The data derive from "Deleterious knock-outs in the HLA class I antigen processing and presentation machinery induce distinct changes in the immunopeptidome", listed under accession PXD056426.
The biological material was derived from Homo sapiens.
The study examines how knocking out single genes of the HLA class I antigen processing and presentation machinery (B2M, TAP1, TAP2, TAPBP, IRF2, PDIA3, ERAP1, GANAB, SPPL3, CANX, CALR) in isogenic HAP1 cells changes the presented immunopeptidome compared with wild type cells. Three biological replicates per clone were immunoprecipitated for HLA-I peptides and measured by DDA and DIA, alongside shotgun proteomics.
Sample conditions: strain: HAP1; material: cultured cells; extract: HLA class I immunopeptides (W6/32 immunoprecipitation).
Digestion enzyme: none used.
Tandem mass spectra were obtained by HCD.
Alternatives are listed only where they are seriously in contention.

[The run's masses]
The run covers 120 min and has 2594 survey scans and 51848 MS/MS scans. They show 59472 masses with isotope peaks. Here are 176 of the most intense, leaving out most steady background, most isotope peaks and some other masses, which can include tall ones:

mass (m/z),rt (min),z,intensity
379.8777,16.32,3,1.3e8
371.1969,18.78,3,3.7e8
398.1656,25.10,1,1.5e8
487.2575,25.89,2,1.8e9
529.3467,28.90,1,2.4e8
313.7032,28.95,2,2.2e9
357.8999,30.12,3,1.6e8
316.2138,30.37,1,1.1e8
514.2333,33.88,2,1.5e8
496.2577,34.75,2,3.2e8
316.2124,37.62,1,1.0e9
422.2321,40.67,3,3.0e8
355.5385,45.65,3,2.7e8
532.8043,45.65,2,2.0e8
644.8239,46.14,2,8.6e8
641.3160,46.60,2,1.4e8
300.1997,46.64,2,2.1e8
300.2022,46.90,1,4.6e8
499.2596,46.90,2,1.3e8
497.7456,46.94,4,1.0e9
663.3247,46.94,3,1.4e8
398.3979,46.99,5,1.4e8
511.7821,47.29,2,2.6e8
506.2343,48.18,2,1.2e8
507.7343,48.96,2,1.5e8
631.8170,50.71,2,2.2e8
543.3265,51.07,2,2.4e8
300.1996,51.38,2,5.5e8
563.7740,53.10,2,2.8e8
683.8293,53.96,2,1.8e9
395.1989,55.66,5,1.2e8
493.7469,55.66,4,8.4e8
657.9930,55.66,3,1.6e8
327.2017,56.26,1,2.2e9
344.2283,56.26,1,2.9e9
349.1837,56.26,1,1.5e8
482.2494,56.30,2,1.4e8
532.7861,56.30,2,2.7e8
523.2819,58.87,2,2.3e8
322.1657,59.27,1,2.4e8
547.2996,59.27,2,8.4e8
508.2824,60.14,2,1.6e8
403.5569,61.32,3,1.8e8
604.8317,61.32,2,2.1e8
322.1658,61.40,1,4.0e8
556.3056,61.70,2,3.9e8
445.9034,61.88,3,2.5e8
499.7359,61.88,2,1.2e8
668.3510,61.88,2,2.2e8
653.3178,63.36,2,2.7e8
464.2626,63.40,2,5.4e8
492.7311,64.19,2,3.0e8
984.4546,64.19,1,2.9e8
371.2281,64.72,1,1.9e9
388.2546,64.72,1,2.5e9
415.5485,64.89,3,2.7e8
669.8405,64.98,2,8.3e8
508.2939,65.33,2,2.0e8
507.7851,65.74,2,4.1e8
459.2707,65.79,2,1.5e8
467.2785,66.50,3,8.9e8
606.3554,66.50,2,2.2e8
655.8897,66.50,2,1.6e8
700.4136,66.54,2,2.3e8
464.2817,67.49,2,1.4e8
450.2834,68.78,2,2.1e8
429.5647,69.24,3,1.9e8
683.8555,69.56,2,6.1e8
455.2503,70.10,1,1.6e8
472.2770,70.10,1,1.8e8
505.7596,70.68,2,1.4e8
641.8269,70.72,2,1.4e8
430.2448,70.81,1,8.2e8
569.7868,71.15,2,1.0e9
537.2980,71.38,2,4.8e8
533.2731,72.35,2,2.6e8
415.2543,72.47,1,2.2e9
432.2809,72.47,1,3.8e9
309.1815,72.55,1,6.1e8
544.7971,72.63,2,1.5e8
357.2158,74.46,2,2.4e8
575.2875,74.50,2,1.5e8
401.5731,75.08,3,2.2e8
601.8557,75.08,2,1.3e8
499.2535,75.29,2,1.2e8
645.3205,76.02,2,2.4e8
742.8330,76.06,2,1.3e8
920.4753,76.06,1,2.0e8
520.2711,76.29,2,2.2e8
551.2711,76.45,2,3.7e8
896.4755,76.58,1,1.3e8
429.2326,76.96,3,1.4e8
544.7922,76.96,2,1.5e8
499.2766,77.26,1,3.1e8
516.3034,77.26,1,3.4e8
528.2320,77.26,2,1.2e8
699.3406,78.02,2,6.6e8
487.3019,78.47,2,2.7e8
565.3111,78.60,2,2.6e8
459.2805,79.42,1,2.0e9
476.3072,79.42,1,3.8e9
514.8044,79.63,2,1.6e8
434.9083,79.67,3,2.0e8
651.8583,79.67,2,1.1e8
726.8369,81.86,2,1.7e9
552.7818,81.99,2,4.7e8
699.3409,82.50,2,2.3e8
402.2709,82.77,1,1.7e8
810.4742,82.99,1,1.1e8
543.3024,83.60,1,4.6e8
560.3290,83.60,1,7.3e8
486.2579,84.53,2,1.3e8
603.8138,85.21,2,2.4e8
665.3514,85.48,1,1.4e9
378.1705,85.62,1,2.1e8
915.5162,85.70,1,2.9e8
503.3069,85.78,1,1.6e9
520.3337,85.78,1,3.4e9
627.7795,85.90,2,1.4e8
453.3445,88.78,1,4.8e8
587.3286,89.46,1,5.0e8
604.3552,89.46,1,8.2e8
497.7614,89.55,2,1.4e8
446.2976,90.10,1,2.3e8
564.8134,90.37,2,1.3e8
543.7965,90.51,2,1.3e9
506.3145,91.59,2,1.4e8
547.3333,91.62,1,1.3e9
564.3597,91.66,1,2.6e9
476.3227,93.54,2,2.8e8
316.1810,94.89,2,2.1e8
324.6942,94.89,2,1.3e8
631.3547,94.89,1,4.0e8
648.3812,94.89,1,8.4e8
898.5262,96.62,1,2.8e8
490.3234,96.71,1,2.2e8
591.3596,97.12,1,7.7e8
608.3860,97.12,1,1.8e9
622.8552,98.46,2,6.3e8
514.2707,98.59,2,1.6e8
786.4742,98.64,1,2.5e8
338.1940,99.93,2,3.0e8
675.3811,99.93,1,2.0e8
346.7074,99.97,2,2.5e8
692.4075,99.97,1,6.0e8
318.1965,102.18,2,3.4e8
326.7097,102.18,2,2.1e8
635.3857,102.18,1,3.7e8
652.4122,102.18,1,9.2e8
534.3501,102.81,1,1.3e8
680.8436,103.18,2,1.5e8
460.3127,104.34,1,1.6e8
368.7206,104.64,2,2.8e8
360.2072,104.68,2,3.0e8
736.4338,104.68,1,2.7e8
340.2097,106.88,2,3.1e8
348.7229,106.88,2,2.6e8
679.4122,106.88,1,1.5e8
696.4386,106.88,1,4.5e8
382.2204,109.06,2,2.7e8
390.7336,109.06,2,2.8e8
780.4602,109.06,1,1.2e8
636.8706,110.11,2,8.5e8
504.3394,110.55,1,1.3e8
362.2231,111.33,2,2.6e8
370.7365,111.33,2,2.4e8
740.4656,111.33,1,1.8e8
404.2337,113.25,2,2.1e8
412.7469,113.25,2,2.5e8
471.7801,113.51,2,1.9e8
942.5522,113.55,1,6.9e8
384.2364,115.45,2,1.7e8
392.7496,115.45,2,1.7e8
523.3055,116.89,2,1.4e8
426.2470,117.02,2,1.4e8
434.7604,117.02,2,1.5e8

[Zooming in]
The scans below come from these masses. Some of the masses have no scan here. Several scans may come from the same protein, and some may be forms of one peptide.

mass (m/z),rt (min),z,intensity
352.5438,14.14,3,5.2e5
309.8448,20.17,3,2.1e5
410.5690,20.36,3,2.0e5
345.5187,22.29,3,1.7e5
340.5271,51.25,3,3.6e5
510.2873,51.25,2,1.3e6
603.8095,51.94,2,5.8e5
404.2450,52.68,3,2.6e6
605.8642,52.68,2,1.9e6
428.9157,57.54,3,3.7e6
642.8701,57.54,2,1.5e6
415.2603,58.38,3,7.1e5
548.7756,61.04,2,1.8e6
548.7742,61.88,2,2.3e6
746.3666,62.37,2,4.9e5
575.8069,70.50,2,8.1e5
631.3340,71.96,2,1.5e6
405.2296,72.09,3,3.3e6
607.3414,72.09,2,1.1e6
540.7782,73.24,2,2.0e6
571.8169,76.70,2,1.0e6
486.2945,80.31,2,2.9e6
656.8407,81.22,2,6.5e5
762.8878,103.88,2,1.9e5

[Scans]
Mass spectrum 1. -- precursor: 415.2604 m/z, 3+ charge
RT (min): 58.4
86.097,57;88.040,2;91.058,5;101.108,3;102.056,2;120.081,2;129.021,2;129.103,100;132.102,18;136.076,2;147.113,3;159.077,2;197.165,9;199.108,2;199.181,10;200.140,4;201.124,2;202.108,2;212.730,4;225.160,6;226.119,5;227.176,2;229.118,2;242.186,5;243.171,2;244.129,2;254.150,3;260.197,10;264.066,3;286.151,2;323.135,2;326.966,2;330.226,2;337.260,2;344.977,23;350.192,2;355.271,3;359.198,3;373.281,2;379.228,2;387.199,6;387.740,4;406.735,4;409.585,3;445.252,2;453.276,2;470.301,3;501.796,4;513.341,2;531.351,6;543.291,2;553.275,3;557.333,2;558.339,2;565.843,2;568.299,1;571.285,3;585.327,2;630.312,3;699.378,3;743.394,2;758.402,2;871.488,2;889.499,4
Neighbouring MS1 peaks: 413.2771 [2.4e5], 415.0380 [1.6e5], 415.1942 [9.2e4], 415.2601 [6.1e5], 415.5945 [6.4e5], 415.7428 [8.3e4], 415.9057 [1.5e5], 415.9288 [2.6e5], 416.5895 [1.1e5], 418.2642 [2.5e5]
Putative peptide: KLIDIVSSQKI (95%)
From: Serine/threonine-protein kinase Chk1 (CHEK1, O14757)
Identified fragments: Imm-L/I (86.097); Imm-D (88.040); a1 (101.108); y1 (132.102); b2-NH3 (225.160); b2 (242.186); y2-NH3 (243.171); y2 (260.197); b3-H2O (337.260); b3 (355.271); y7-NH3^2 (379.228); y7^2 (387.740); p-NH3^3 (409.585); y8^2 (445.252); b4-NH3 (453.276); b4 (470.301); y9^2 (501.796); y10^2 (558.339); y8-H2O (871.488); y8 (889.499)

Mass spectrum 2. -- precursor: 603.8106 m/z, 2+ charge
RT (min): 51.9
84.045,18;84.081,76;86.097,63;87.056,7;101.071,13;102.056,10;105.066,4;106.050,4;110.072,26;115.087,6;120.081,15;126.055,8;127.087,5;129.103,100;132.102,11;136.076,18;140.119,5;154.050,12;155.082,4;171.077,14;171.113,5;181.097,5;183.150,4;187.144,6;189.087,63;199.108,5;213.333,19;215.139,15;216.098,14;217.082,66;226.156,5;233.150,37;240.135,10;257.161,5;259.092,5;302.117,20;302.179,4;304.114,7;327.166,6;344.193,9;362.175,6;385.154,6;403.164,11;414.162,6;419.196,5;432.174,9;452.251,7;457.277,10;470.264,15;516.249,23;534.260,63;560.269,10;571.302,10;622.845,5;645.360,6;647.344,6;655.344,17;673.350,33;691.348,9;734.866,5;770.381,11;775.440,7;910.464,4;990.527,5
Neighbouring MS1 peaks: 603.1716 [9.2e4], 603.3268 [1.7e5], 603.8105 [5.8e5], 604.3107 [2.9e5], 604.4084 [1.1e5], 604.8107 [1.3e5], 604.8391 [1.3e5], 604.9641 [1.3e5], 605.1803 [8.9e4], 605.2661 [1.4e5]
Putative peptide: SESQKIPGM[+15.9949]TL (99%)
From: Mitotic checkpoint serine/threonine-protein kinase BUB1 beta (BUB1B, O60566)
Identified fragments: Imm-E-H2O (84.045); Imm-K-NH3 (84.081); Imm-L/I (86.097); Imm-Q (101.071); Imm-E (102.056); internal-PG-CO (127.087); y1 (132.102); internal-PG (155.082); a2 (189.087); y2-H2O (215.139); internal-SQ (216.098); b2 (217.082); y2 (233.150); internal-QK (257.161); internal-PGM[+15.9949] (302.117); b3 (304.114); internal-SQK (344.193); y3-H2O (362.175); internal-PGM[+15.9949]T (403.164); b4-H2O (414.162); y4-H2O (419.196); b4 (432.174); y8^2 (452.251); internal-SQKI (457.277); y5-CH4SO (470.264); y5-H2O (516.249); y5 (534.260); b5 (560.269); a6 (645.360); y6 (647.344); b6-H2O (655.344); b6 (673.350); y7 (775.440); b9-CH4SO (910.464); y9 (990.527)

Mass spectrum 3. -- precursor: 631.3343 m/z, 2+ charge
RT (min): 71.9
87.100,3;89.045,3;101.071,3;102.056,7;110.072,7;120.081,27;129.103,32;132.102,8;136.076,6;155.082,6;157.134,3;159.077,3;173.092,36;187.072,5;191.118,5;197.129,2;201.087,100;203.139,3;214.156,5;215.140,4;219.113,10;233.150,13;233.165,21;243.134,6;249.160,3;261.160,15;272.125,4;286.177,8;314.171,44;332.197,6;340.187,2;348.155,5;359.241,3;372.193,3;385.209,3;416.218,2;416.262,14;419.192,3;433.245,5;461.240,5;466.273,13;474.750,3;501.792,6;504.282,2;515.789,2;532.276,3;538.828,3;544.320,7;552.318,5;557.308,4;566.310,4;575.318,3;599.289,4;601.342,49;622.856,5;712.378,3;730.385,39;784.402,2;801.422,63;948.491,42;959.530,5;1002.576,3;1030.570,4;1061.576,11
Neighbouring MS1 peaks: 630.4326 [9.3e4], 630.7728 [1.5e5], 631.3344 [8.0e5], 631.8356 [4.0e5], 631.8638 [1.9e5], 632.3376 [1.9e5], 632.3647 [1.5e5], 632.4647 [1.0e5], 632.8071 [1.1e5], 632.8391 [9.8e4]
Putative peptide: AELFAEGQGRAL (99%)
From: Piezo-type mechanosensitive ion channel component 1 (PIEZO1, Q92508)
Identified fragments: Imm-Q (101.071); Imm-E (102.056); Imm-F (120.081); y1 (132.102); internal-EG-CO (159.077); a2 (173.092); internal-EG (187.072); internal-FA-CO (191.118); b2 (201.087); y2 (203.139); internal-EL-CO (215.140); internal-FA (219.113); internal-LF-CO (233.165); internal-EL (243.134); internal-LF (261.160); a3 (286.177); b3 (314.171); internal-LFA (332.197); internal-FAE (348.155); y3 (359.241); y4 (416.262); a4 (433.245); b4 (461.240); y9^2 (474.750); a5 (504.282); b5 (532.276); y5 (544.320); y6 (601.342); y7-H2O (712.378); y7 (730.385); y8-NH3 (784.402); y8 (801.422); y9 (948.491); y10 (1061.576)

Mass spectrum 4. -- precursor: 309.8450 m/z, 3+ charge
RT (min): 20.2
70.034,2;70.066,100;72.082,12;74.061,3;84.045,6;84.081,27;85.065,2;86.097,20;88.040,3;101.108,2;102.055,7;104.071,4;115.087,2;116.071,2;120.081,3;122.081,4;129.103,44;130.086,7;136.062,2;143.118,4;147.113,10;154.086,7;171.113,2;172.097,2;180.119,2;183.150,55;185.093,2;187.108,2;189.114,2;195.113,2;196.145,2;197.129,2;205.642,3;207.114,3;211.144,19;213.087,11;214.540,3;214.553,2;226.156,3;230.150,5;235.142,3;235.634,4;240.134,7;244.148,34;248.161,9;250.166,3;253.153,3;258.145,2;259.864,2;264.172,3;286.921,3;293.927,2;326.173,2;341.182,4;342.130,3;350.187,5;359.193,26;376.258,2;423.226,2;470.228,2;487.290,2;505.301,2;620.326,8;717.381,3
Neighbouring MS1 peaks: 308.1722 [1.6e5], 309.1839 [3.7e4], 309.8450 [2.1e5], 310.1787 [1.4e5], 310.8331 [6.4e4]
Putative peptide: PLPDEKTK (99%)
From: 26S proteasome regulatory subunit 4 (PSMC1, P62191)
Identified fragments: Imm-P (70.066); y1^2 (74.061); Imm-E-H2O (84.045); Imm-K-NH3 (84.081); Imm-L/I (86.097); Imm-D (88.040); Imm-K (101.108); Imm-E (102.055); y2-NH3^2 (116.071); y1-H2O (129.103); y1-NH3 (130.086); y1 (147.113); y3-NH3^2 (180.119); a2 (183.150); internal-PD-CO (185.093); b2 (211.144); internal-PD (213.087); y2-H2O (230.150); internal-EK-H2O (240.134); y4-H2O^2 (244.148); y2 (248.161); y4^2 (253.153); internal-EK (258.145); internal-LPD (326.173); internal-PDE (342.130); y6-H2O^2 (350.187); y6^2 (359.193); y3 (376.258); b4 (423.226); internal-PDEK (470.228); y4-H2O (487.290); y4 (505.301); y5 (620.326); y6 (717.381)

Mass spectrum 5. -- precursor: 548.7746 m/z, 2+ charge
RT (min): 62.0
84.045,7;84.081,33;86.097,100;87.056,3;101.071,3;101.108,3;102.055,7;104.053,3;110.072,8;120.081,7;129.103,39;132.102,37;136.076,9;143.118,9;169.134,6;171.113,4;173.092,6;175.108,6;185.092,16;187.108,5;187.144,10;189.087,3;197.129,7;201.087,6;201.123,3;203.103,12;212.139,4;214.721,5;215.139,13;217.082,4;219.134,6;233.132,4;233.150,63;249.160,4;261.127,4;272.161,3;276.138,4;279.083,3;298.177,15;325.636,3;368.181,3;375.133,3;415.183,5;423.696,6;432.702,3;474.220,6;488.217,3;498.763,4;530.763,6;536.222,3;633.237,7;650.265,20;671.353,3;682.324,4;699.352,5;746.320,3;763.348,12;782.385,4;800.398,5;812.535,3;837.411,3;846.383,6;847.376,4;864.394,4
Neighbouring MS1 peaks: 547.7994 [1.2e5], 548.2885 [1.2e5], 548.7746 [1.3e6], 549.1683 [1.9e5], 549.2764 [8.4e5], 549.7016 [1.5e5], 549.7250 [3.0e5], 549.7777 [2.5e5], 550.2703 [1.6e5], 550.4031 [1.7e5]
Putative peptide: KM[+15.9949]MENLTTL (75%) / KMM[+15.9949]ENLTTL (20%)
Positional isomers that this scan does not fully resolve.
From: Leucine-rich repeat-containing protein 40 (LRRC40, Q9H9A6)
Identified fragments for the first candidate: Imm-E-H2O (84.045); Imm-K-NH3 (84.081); Imm-L/I (86.097); Imm-N (87.056); a1 (101.108); Imm-E (102.055); Imm-M (104.053); y1 (132.102); internal-TT-CO (175.108); internal-TT-H2O (185.092); internal-TT (203.103); b2-CH4SO (212.139); y2-H2O (215.139); y2 (233.150); b2 (276.138); internal-M[+15.9949]M (279.083); b5^2 (325.636); internal-MEN (375.133); b7-H2O^2 (423.696); b7^2 (432.702); b8-H2O^2 (474.220); internal-MENL (488.217); b4 (536.222); b5-NH3 (633.237); b5 (650.265); b6-CH4SO (699.352); b6-NH3 (746.320); b6 (763.348); b7-CH4SO (800.398); b7-H2O (846.383); b7-NH3 (847.376); b7 (864.394)

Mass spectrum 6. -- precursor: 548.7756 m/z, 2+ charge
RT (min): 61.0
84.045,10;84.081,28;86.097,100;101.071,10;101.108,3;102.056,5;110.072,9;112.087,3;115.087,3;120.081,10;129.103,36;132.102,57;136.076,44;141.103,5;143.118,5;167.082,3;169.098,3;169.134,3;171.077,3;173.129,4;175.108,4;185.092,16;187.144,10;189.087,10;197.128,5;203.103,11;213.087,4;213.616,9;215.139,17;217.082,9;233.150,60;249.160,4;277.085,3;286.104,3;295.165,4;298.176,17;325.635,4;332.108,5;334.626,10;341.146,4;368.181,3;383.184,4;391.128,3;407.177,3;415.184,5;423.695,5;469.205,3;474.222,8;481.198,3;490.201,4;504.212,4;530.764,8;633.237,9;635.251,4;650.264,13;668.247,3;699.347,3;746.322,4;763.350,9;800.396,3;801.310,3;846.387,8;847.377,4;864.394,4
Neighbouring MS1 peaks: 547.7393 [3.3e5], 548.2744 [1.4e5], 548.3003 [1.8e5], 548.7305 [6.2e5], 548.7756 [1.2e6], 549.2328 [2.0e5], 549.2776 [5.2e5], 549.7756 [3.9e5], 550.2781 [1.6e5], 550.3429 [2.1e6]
Putative peptide: KMM[+15.9949]ENLTTL (70%) / KM[+15.9949]MENLTTL (25%)
Positional isomers that this scan does not fully resolve.
From: Leucine-rich repeat-containing protein 40 (LRRC40, Q9H9A6)
Identified fragments for the first candidate: Imm-E-H2O (84.045); Imm-K-NH3 (84.081); Imm-L/I (86.097); a1 (101.108); Imm-E (102.056); y1 (132.102); internal-TT-CO (175.108); internal-TT-H2O (185.092); internal-TT (203.103); y2-H2O (215.139); y2 (233.150); internal-M[+15.9949]E (277.085); b5^2 (325.635); internal-M[+15.9949]EN (391.128); b3 (407.177); b7-H2O^2 (423.695); b8-H2O^2 (474.222); internal-M[+15.9949]ENL (504.212); b5-NH3 (633.237); b5 (650.264); b6-CH4SO (699.347); b6-NH3 (746.322); b6 (763.350); b7-CH4SO (800.396); b7-H2O (846.387); b7-NH3 (847.377); b7 (864.394)

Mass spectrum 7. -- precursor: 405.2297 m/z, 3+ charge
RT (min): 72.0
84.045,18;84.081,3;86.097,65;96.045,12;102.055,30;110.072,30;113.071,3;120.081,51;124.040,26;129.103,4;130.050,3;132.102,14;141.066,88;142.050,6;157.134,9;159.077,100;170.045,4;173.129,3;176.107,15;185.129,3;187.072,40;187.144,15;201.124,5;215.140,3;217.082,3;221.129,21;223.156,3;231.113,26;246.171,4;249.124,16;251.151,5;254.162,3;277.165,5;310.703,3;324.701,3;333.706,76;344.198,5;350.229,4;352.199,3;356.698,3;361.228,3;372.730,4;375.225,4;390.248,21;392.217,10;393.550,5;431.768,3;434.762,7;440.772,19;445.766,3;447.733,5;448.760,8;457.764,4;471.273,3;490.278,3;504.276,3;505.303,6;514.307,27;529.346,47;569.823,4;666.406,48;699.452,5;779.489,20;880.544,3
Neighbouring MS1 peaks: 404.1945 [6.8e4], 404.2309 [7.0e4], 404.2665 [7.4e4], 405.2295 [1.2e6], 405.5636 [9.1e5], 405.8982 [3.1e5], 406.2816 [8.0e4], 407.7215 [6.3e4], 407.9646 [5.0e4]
Putative peptide: GEFTLHGRAIL (99%)
From: Non-structural maintenance of chromosomes element 1 homolog (NSMCE1, Q8WV22)
Identified fragments: Imm-E-H2O (84.045); Imm-L/I (86.097); Imm-E (102.055); Imm-H (110.072); Imm-F (120.081); y1 (132.102); internal-AI-CO (157.134); a2 (159.077); internal-AI (185.129); b2 (187.072); internal-TL-CO (187.144); internal-TL (215.140); internal-FT-CO (221.129); internal-LH-CO (223.156); internal-FT-H2O (231.113); internal-FT (249.124); internal-LH (251.151); y6^2 (333.706); internal-TLH (352.199); y7^2 (390.248); y8-H2O^2 (431.768); y8^2 (440.772); y9-H2O^2 (505.303); y9^2 (514.307); y5 (529.346); y10-H2O^2 (569.823); y6 (666.406); y7 (779.489); y8 (880.544)

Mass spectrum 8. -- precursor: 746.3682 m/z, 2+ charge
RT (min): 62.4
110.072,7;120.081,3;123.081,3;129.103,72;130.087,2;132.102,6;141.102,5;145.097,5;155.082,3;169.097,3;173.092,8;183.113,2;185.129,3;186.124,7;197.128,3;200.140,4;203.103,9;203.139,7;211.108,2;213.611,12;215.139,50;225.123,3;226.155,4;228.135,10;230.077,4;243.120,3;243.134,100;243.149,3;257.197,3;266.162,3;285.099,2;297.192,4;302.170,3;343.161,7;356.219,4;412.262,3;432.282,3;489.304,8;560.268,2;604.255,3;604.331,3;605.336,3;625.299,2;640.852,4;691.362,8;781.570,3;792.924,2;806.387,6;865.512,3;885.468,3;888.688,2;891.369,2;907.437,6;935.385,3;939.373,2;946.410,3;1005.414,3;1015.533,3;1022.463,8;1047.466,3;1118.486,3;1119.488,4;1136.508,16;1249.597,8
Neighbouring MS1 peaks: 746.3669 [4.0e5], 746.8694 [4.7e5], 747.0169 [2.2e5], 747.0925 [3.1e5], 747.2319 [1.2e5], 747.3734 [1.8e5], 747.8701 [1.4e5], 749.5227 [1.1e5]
Putative peptide: IEINDTDSDGKTAL (99%)
From: 2-5A-dependent ribonuclease (RNASEL, Q05823)
Identified fragments: y1 (132.102); internal-TA-CO (145.097); internal-TA-H2O (155.082); internal-TA (173.092); y2-H2O (185.129); internal-GK (186.124); internal-IN-CO (200.140); y2 (203.139); a2 (215.139); b2-H2O (225.123); internal-IN (228.135); internal-ND (230.077); b2 (243.134); internal-IND (343.161); b3 (356.219); y4 (432.282); y5 (489.304); y6 (604.331); y12^2 (625.299); y7 (691.362); y8 (806.387); y9 (907.437); y10 (1022.463); y11-NH3 (1119.488); y11 (1136.508); y12 (1249.597)

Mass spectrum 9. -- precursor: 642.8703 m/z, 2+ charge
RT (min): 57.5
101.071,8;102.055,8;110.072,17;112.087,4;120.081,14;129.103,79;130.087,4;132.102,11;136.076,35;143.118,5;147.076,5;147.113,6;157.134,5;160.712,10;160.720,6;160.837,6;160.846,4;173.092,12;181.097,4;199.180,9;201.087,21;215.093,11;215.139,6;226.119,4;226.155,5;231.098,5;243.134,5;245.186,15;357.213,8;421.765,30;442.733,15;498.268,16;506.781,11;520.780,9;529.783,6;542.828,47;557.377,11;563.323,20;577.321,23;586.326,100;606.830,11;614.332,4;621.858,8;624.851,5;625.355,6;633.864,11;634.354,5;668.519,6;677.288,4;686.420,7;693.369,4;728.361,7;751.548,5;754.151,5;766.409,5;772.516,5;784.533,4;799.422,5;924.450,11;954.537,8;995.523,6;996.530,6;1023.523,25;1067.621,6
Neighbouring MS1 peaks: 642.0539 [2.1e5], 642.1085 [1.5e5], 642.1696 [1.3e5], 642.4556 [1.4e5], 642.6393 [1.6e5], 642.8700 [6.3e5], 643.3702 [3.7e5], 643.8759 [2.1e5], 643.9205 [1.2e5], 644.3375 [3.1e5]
Putative peptide: AEIERERGVIL (99%)
From: Mitochondrial-processing peptidase subunit beta (PMPCB, O75439)
Identified fragments: Imm-E (102.055); Imm-R-NH3 (112.087); y1 (132.102); a2 (173.092); b2 (201.087); y2 (245.186); y7^2 (421.765); b7^2 (442.733); b9^2 (520.780); y9^2 (542.828); y5 (557.377); b10^2 (577.321); p-H2O^2 (633.864); p-NH3^2 (634.354); y6 (686.420); b6 (728.361); b8-NH3 (924.450); y8-NH3 (954.537); b9-NH3 (1023.523); y9-NH3 (1067.621)

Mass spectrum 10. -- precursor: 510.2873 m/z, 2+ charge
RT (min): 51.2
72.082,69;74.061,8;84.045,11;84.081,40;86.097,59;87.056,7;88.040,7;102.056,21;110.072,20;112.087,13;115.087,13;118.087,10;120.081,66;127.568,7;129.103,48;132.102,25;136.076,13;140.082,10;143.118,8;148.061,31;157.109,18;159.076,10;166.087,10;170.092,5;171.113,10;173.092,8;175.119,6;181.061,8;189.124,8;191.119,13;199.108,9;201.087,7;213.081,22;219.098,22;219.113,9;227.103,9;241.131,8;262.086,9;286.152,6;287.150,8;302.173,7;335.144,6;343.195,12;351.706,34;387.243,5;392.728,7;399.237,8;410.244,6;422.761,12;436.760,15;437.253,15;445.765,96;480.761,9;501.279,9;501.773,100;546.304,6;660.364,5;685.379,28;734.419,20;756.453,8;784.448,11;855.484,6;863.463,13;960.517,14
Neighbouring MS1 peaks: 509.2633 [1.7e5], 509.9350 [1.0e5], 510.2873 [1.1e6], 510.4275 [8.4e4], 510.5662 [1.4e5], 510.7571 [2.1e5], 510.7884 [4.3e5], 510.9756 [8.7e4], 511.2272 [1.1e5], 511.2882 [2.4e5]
Putative peptide: RELFRVAE (98%)
From: 26S proteasome regulatory subunit 4 (PSMC1, P62191)
Identified fragments: Imm-V (72.082); Imm-E-H2O (84.045); Imm-L/I (86.097); Imm-E (102.056); Imm-R-NH3 (112.087); Imm-F (120.081); internal-VA-CO (143.118); y1 (148.061); internal-VA (171.113); y2-H2O (201.087); y2 (219.098); b2 (286.152); b5-NH3^2 (343.195); b5^2 (351.706); b6-NH3^2 (392.728); b3 (399.237); b7^2 (436.760); p-H2O^2 (501.279); p-NH3^2 (501.773); b4 (546.304); b5-NH3 (685.379); y6 (734.419); b6-NH3 (784.448); b7-NH3 (855.484); y7 (863.463)

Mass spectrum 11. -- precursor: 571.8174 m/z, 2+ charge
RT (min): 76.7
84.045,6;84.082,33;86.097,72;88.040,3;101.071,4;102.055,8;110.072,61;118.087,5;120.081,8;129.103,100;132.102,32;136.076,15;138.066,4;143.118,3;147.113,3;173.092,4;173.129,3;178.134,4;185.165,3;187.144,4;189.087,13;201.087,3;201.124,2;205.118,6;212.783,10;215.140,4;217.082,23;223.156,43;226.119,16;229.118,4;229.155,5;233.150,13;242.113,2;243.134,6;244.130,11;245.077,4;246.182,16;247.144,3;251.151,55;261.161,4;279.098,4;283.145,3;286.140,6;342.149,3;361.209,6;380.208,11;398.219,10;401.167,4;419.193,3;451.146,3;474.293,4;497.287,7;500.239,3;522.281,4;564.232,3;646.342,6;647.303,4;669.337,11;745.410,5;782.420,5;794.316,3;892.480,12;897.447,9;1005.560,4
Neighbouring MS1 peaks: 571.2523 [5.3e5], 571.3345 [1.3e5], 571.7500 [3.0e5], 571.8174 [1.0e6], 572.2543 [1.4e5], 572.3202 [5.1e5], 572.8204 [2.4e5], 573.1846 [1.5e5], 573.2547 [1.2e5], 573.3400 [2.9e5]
Putative peptide: HLFVGDLDKV (99%)
From: Protein Shroom4 (SHROOM4, Q9ULL8)
Identified fragments: Imm-K-NH3 (84.082); Imm-L/I (86.097); Imm-D (88.040); Imm-H (110.072); y1 (118.087); Imm-F (120.081); internal-DL-CO (201.124); a2 (223.156); internal-DL (229.118); y2-NH3 (229.155); internal-DK (244.130); y2 (246.182); internal-FV (247.144); b2 (251.151); internal-LF (261.161); internal-GDL (286.140); y3 (361.209); b3-H2O (380.208); b3 (398.219); internal-GDLD (401.167); internal-FVGD (419.193); y4 (474.293); b4 (497.287); y6 (646.342); b6 (669.337); y7 (745.410); b7 (782.420); y8 (892.480); b8 (897.447); y9 (1005.560)

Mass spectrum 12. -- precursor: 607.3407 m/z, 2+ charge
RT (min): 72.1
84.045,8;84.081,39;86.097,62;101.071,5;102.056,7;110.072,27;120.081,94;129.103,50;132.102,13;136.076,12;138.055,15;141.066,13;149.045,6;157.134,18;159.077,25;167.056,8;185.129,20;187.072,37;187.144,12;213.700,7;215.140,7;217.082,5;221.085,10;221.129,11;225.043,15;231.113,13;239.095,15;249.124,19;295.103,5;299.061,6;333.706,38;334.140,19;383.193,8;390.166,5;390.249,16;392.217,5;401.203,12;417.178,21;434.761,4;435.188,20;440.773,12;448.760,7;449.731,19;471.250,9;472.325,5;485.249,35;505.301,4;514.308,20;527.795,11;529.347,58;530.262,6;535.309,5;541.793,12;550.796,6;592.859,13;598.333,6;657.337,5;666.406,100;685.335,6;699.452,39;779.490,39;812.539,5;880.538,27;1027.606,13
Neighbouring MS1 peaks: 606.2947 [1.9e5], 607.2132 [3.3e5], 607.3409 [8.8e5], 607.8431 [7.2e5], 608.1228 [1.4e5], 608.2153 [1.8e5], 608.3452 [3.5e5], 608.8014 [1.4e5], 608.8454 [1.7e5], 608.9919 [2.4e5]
Same neutral mass as scan 7, in a different charge state and at about the same time. Shared peaks include scan 7's y5, y6, y6^2, y7, y7^2, y8, y8^2 and y9^2.
Putative peptide: GEFTLHGRAIL (99%)
From: Non-structural maintenance of chromosomes element 1 homolog (NSMCE1, Q8WV22)
Identified fragments: Imm-E-H2O (84.045); Imm-L/I (86.097); Imm-E (102.056); Imm-H (110.072); Imm-F (120.081); y1 (132.102); internal-AI-CO (157.134); a2 (159.077); internal-AI (185.129); b2 (187.072); internal-TL-CO (187.144); internal-TL (215.140); internal-FT-CO (221.129); internal-FT-H2O (231.113); internal-FT (249.124); y6^2 (333.706); b3 (334.140); y7^2 (390.249); b4-H2O (417.178); b4 (435.188); y8^2 (440.773); b8^2 (449.731); y4 (472.325); b9^2 (485.249); y9-H2O^2 (505.301); y9^2 (514.308); y5 (529.347); b5-H2O (530.262); b10^2 (541.793); p-H2O^2 (598.333); a6 (657.337); y6 (666.406); b6 (685.335); y7 (779.490); y8 (880.538); y9 (1027.606)

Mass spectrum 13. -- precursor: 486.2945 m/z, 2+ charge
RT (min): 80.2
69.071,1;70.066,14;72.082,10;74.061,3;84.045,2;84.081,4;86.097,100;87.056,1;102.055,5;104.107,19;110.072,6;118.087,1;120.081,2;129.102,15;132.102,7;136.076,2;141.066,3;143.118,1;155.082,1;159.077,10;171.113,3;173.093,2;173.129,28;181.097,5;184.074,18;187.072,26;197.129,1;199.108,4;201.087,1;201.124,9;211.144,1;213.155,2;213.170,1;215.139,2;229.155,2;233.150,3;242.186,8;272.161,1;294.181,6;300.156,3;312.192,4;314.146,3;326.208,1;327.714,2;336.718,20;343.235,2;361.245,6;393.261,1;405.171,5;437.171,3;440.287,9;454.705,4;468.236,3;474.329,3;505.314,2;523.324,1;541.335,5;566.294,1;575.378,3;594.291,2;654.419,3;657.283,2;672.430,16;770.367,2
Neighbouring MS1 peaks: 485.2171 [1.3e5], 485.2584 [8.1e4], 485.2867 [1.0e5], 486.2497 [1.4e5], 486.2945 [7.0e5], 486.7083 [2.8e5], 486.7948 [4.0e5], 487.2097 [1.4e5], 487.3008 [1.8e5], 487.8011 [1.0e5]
Putative peptide: GEIPTLKTL (99%)
From: S-phase kinase-associated protein 2 (SKP2, Q13309)
Identified fragments: Imm-P (70.066); Imm-T (74.061); Imm-E-H2O (84.045); Imm-K-NH3 (84.081); Imm-L/I (86.097); Imm-E (102.055); y1 (132.102); a2 (159.077); internal-PT-CO (171.113); internal-PT-H2O (181.097); b2 (187.072); internal-PT (199.108); internal-IP (211.144); y2-H2O (215.139); y4-NH3^2 (229.155); y2 (233.150); internal-LK (242.186); a3 (272.161); internal-IPT-H2O (294.181); b3 (300.156); internal-IPT (312.192); y6-H2O^2 (327.714); y6^2 (336.718); y3-H2O (343.235); y3 (361.245); y7^2 (393.261); internal-PTLK (440.287); y4 (474.329); internal-PTLKT (541.335); y5 (575.378); y6-H2O (654.419); y6 (672.430)

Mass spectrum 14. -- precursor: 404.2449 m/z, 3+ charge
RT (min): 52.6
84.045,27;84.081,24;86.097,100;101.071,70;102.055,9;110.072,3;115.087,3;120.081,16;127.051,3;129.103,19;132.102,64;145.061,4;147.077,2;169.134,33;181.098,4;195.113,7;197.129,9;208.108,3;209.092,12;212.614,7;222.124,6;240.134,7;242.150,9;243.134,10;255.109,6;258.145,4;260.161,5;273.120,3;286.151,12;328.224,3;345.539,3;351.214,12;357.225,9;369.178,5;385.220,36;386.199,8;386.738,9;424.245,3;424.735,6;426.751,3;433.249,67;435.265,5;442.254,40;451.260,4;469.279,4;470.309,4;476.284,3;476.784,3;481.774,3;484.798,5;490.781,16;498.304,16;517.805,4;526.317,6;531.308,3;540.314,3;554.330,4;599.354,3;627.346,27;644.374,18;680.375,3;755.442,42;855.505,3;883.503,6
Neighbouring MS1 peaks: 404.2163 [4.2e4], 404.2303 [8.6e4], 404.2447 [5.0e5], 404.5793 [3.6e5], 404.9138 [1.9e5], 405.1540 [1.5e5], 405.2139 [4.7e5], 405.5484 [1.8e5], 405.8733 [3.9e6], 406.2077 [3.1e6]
Putative peptide: REVLEKQPVL (99%)
From: Proteasome subunit beta type-4 (PSMB4, P28070)
Identified fragments: Imm-E-H2O (84.045); Imm-K-NH3 (84.081); Imm-L/I (86.097); Imm-Q (101.071); Imm-E (102.055); y1 (132.102); internal-PV-CO (169.134); internal-PV (197.129); internal-EK-H2O (240.134); internal-LE (243.134); internal-EK (258.145); b2 (286.151); y3 (328.224); a3 (357.225); b3 (385.220); b7-H2O^2 (433.249); b7^2 (442.254); a4 (470.309); b8-H2O^2 (481.774); b8^2 (490.781); b4 (498.304); b9-H2O^2 (531.308); b9^2 (540.314); a5 (599.354); b5 (627.346); b6 (755.442); a7 (855.505); b7 (883.503)

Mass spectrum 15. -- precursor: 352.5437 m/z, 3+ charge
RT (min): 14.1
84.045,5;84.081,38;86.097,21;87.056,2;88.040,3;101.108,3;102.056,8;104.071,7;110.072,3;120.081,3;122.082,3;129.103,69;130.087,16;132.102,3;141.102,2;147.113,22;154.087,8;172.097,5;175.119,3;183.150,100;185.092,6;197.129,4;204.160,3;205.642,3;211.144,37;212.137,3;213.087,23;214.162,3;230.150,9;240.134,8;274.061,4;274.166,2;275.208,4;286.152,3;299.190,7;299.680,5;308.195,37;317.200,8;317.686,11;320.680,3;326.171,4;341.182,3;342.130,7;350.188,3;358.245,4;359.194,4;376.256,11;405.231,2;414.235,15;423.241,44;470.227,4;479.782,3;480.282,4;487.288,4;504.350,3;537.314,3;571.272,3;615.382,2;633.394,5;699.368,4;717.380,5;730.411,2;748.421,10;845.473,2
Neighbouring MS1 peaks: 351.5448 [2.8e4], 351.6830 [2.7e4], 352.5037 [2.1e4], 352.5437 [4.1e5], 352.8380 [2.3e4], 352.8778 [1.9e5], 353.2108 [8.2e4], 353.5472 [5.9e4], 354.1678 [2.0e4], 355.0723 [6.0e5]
Against scan 4, this peptide measures about 128.10 Da heavier. The peaks in common include that scan's b2 and y1. Moved by the same mass, divided by the ion's charge: scan 4's y2 to 376.256 (y3 here), y3 to 504.350 (y4 here), y4 to 633.394 (y5 here), y4^2 to 317.200 (y5^2 here), y5 to 748.421 (y6 here).
Putative peptide: PLPDEKTKK (99%)
From: 26S proteasome regulatory subunit 4 (PSMC1, P62191)
Identified fragments: Imm-E-H2O (84.045); Imm-K-NH3 (84.081); Imm-L/I (86.097); Imm-D (88.040); Imm-K (101.108); Imm-E (102.056); y1-H2O (129.103); y1-NH3 (130.087); y1 (147.113); a2 (183.150); internal-PD-CO (185.092); b2 (211.144); internal-KT-H2O (212.137); internal-PD (213.087); internal-KT (230.150); y2 (275.208); b3 (308.195); y5^2 (317.200); internal-LPD (326.171); internal-EKT-H2O (341.182); internal-PDE (342.130); y3-H2O (358.245); internal-EKT (359.194); y3 (376.256); y7-H2O^2 (414.235); y7^2 (423.241); internal-PDEK (470.227); y8^2 (479.782); internal-EKTK (487.288); y4 (504.350); internal-PDEKT (571.272); y5-H2O (615.382); y5 (633.394); internal-PDEKTK (699.368); y6-H2O (730.411); y6 (748.421); y7 (845.473)

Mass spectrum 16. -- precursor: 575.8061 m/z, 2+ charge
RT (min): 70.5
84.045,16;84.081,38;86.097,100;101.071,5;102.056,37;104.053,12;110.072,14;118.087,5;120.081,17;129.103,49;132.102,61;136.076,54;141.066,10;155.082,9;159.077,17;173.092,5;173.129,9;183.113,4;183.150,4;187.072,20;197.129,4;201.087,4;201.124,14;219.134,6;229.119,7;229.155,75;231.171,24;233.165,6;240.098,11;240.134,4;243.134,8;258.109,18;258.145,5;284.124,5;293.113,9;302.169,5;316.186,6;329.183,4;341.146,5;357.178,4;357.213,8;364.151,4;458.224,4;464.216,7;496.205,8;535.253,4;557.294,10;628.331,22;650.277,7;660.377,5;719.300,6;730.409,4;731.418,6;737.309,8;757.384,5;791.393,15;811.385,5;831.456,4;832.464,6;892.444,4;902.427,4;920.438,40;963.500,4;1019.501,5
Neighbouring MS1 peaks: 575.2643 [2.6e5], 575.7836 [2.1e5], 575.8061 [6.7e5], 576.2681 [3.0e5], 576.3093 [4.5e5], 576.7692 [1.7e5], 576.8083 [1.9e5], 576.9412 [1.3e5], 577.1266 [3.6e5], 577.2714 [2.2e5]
Putative peptide: KEVAEAYEVL (99%)
From: DnaJ homolog subfamily B member 7 (DNAJB7, Q7Z6W7) (or a close relative)
Identified fragments: Imm-E-H2O (84.045); Imm-K-NH3 (84.081); Imm-L/I (86.097); Imm-E (102.056); y1 (132.102); Imm-Y (136.076); y2 (231.171); b2-H2O (240.134); b2 (258.145); b3 (357.213); internal-EAY (364.151); b5 (557.294); b6 (628.331); b7 (791.393); a8 (892.444); b8-H2O (902.427); b8 (920.438); b9 (1019.501)

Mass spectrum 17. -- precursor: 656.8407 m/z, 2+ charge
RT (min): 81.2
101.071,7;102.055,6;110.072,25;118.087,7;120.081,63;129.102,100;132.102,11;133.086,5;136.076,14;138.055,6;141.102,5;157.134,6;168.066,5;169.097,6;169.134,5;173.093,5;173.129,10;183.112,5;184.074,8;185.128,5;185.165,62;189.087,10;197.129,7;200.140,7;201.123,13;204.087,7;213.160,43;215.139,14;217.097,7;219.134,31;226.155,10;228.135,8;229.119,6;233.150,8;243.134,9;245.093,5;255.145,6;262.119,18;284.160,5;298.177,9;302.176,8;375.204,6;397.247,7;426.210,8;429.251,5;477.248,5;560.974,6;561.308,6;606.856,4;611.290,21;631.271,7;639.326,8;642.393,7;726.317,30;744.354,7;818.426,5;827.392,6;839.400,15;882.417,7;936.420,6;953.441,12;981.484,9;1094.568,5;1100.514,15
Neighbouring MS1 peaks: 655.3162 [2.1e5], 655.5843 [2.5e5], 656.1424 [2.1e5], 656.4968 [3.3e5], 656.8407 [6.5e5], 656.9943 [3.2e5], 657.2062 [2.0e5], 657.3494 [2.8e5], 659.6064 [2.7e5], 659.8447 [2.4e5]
Putative peptide: VLFNIDGQGNHV (99%)
From: Trans-acting T-cell-specific transcription factor GATA-3 (GATA3, P23771)
Identified fragments: Imm-Q (101.071); Imm-H (110.072); y1 (118.087); Imm-F (120.081); a2 (185.165); b2 (213.160); y2 (255.145); internal-LFN (375.204); y4 (426.210); y6 (611.290); y7 (726.317); y8 (839.400); y9-NH3 (936.420); y9 (953.441); y10 (1100.514)

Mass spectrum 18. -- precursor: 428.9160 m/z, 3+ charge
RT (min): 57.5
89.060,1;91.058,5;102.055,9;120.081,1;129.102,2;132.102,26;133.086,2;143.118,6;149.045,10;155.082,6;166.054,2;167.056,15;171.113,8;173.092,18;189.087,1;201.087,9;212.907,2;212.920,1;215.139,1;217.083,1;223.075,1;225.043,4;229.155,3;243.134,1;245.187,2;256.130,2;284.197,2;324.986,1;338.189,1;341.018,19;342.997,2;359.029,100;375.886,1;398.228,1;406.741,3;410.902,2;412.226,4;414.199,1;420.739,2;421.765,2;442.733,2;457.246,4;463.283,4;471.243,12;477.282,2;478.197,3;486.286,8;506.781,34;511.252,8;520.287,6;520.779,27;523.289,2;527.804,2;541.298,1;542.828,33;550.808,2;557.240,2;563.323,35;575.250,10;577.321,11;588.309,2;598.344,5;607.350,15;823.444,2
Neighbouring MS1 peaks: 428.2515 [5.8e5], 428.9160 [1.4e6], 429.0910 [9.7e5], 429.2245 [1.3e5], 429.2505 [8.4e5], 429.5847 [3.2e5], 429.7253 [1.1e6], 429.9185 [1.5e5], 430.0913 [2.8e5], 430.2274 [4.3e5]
Same neutral mass as scan 9, in a different charge state and at about the same time. Shared peaks include that scan's b2, b7^2, b9^2, b10^2, y1, y2, y7^2 and y9^2.
Putative peptide: AEIERERGVIL (99%)
From: Mitochondrial-processing peptidase subunit beta (PMPCB, O75439)
Identified fragments: Imm-E (102.055); y1 (132.102); a2 (173.092); b2 (201.087); y2 (245.187); y7^2 (421.765); b7^2 (442.733); b8^2 (471.243); y8-H2O^2 (477.282); y8^2 (486.286); b9^2 (520.779); y9^2 (542.828); b10^2 (577.321); y10-H2O^2 (598.344); y10^2 (607.350)

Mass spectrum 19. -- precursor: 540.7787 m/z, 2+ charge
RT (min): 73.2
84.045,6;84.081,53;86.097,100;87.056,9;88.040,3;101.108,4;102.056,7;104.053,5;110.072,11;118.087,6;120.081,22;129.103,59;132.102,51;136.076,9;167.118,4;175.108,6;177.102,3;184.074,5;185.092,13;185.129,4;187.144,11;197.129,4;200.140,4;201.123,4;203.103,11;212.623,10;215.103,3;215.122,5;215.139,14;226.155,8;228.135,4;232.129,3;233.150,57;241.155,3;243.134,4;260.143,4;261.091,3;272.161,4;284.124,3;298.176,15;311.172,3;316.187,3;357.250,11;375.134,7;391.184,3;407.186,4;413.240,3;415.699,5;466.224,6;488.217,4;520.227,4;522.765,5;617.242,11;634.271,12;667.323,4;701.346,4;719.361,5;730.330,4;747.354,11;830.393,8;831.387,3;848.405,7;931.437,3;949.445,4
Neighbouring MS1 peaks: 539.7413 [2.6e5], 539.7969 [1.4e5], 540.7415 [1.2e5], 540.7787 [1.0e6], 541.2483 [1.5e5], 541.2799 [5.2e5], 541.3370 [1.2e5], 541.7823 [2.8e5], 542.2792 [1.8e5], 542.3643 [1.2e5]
Putative peptide: KMMENLTTL (99%)
From: Leucine-rich repeat-containing protein 40 (LRRC40, Q9H9A6)
Identified fragments: Imm-E-H2O (84.045); Imm-K-NH3 (84.081); Imm-L/I (86.097); Imm-N (87.056); a1 (101.108); Imm-E (102.056); Imm-M (104.053); y1 (132.102); internal-TT-CO (175.108); internal-TT-H2O (185.092); internal-NL-CO (200.140); internal-TT (203.103); y2-H2O (215.139); internal-NL (228.135); y2 (233.150); b2 (260.143); internal-ME (261.091); y3-H2O (316.187); internal-MEN (375.134); b3 (391.184); b7-H2O^2 (415.699); b8-H2O^2 (466.224); internal-MENL (488.217); b4 (520.227); b5-NH3 (617.242); b5 (634.271); a6 (719.361); b6-NH3 (730.330); b6 (747.354); b7-H2O (830.393); b7 (848.405); b8-H2O (931.437); b8 (949.445)

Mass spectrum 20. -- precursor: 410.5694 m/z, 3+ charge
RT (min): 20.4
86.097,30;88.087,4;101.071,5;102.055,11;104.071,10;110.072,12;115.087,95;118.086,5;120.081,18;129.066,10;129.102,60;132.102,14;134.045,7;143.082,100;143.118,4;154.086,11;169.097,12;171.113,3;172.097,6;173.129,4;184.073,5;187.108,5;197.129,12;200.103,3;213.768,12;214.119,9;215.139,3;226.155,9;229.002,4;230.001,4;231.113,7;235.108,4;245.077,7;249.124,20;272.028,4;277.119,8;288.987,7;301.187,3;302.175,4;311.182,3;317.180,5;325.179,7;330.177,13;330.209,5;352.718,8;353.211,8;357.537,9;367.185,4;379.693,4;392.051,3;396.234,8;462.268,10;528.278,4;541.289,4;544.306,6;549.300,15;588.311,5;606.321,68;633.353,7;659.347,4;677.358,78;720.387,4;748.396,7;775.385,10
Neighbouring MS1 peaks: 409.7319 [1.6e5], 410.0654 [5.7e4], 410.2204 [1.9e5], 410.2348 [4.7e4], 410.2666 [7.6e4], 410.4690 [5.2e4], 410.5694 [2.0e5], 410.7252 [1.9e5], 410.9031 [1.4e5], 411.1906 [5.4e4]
Putative peptide: unknown

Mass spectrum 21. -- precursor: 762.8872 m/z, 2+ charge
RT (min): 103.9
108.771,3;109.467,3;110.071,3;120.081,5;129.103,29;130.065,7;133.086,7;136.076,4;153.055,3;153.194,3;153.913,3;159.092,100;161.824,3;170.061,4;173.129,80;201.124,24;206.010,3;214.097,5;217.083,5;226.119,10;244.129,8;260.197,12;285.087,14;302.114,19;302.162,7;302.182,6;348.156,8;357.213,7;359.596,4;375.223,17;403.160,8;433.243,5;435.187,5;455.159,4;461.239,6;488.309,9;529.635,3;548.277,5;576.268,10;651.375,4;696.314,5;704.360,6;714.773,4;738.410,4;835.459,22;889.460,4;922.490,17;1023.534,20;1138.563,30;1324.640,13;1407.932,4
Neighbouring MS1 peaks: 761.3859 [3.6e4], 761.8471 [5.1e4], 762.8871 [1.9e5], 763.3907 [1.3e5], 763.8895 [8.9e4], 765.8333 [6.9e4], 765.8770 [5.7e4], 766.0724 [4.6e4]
Putative peptide: SLWDTSPSYIDKL (99%)
From: Serine/threonine-protein kinase Chk1 (CHEK1, O14757)
Identified fragments: Imm-Y (136.076); Imm-W (159.092); a2 (173.129); b2 (201.124); internal-DT (217.083); internal-DK (244.129); y2 (260.197); internal-WD (302.114); internal-PSY (348.156); y3-H2O (357.213); y3 (375.223); internal-WDT (403.160); internal-SPSY (435.187); internal-PSYI (461.239); y4 (488.309); internal-PSYID (576.268); y5 (651.375); internal-PSYIDK (704.360); y6 (738.410); y7 (835.459); y8 (922.490); y9 (1023.534); y10 (1138.563); y11 (1324.640)

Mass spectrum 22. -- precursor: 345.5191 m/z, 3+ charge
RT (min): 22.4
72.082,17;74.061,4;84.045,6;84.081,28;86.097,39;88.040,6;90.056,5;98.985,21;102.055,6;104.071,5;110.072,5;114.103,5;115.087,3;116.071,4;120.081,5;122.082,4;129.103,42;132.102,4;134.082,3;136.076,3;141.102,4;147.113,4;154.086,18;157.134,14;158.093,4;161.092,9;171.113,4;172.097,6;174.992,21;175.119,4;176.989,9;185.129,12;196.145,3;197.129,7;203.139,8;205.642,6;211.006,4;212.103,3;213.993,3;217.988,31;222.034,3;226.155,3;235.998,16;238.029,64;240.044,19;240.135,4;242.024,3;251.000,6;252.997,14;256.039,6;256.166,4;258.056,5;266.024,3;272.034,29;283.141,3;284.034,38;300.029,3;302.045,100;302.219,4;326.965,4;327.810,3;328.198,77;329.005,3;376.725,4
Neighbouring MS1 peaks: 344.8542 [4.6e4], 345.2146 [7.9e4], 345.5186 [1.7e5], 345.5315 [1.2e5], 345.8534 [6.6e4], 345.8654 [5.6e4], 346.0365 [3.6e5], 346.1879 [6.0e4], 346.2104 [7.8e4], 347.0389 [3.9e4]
Putative peptide: unknown

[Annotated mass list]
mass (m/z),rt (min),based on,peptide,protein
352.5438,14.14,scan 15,PLPDEKTKK,PSMC1
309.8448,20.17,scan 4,PLPDEKTK,PSMC1
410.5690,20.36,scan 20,unassigned,-
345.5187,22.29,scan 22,unassigned,-
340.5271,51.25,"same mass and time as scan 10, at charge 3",RELFRVAE,PSMC1
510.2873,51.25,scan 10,RELFRVAE,PSMC1
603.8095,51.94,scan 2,SESQKIPGM[+15.9949]TL,BUB1B
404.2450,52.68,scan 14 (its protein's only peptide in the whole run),REVLEKQPVL,PSMB4 (rests on one peptide)
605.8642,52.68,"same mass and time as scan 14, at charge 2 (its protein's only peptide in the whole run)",REVLEKQPVL,PSMB4 (rests on one peptide)
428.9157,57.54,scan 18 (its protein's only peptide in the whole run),AEIERERGVIL,PMPCB (rests on one peptide)
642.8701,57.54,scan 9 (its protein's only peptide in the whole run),AEIERERGVIL,PMPCB (rests on one peptide)
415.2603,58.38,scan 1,KLIDIVSSQKI,CHEK1
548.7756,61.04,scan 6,KMM[+15.9949]ENLTTL (site uncertain),LRRC40
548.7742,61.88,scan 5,KM[+15.9949]MENLTTL (site uncertain),LRRC40
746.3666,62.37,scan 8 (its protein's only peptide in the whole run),IEINDTDSDGKTAL,RNASEL (rests on one peptide)
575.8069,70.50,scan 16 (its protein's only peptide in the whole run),KEVAEAYEVL,DNAJB7 (or a close relative) (rests on one peptide)
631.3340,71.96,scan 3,AELFAEGQGRAL,PIEZO1
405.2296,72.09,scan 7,GEFTLHGRAIL,NSMCE1
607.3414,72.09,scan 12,GEFTLHGRAIL,NSMCE1
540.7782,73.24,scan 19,KMMENLTTL,LRRC40
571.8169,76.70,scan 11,HLFVGDLDKV,SHROOM4
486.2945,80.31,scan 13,GEIPTLKTL,SKP2
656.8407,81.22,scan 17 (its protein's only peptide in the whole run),VLFNIDGQGNHV,GATA3 (rests on one peptide)
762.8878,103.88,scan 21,SLWDTSPSYIDKL,CHEK1

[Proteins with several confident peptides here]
- Scans 1 and 21: 2 peptides of Serine/threonine-protein kinase Chk1 (CHEK1, O14757). These scans cover residues 326-338 and 461-471 of its 476 residues.
- Scans 4, 10 and 15: 3 peptides of 26S proteasome regulatory subunit 4 (PSMC1, P62191). These scans cover residues 268-275 and 354-362 of its 440 residues.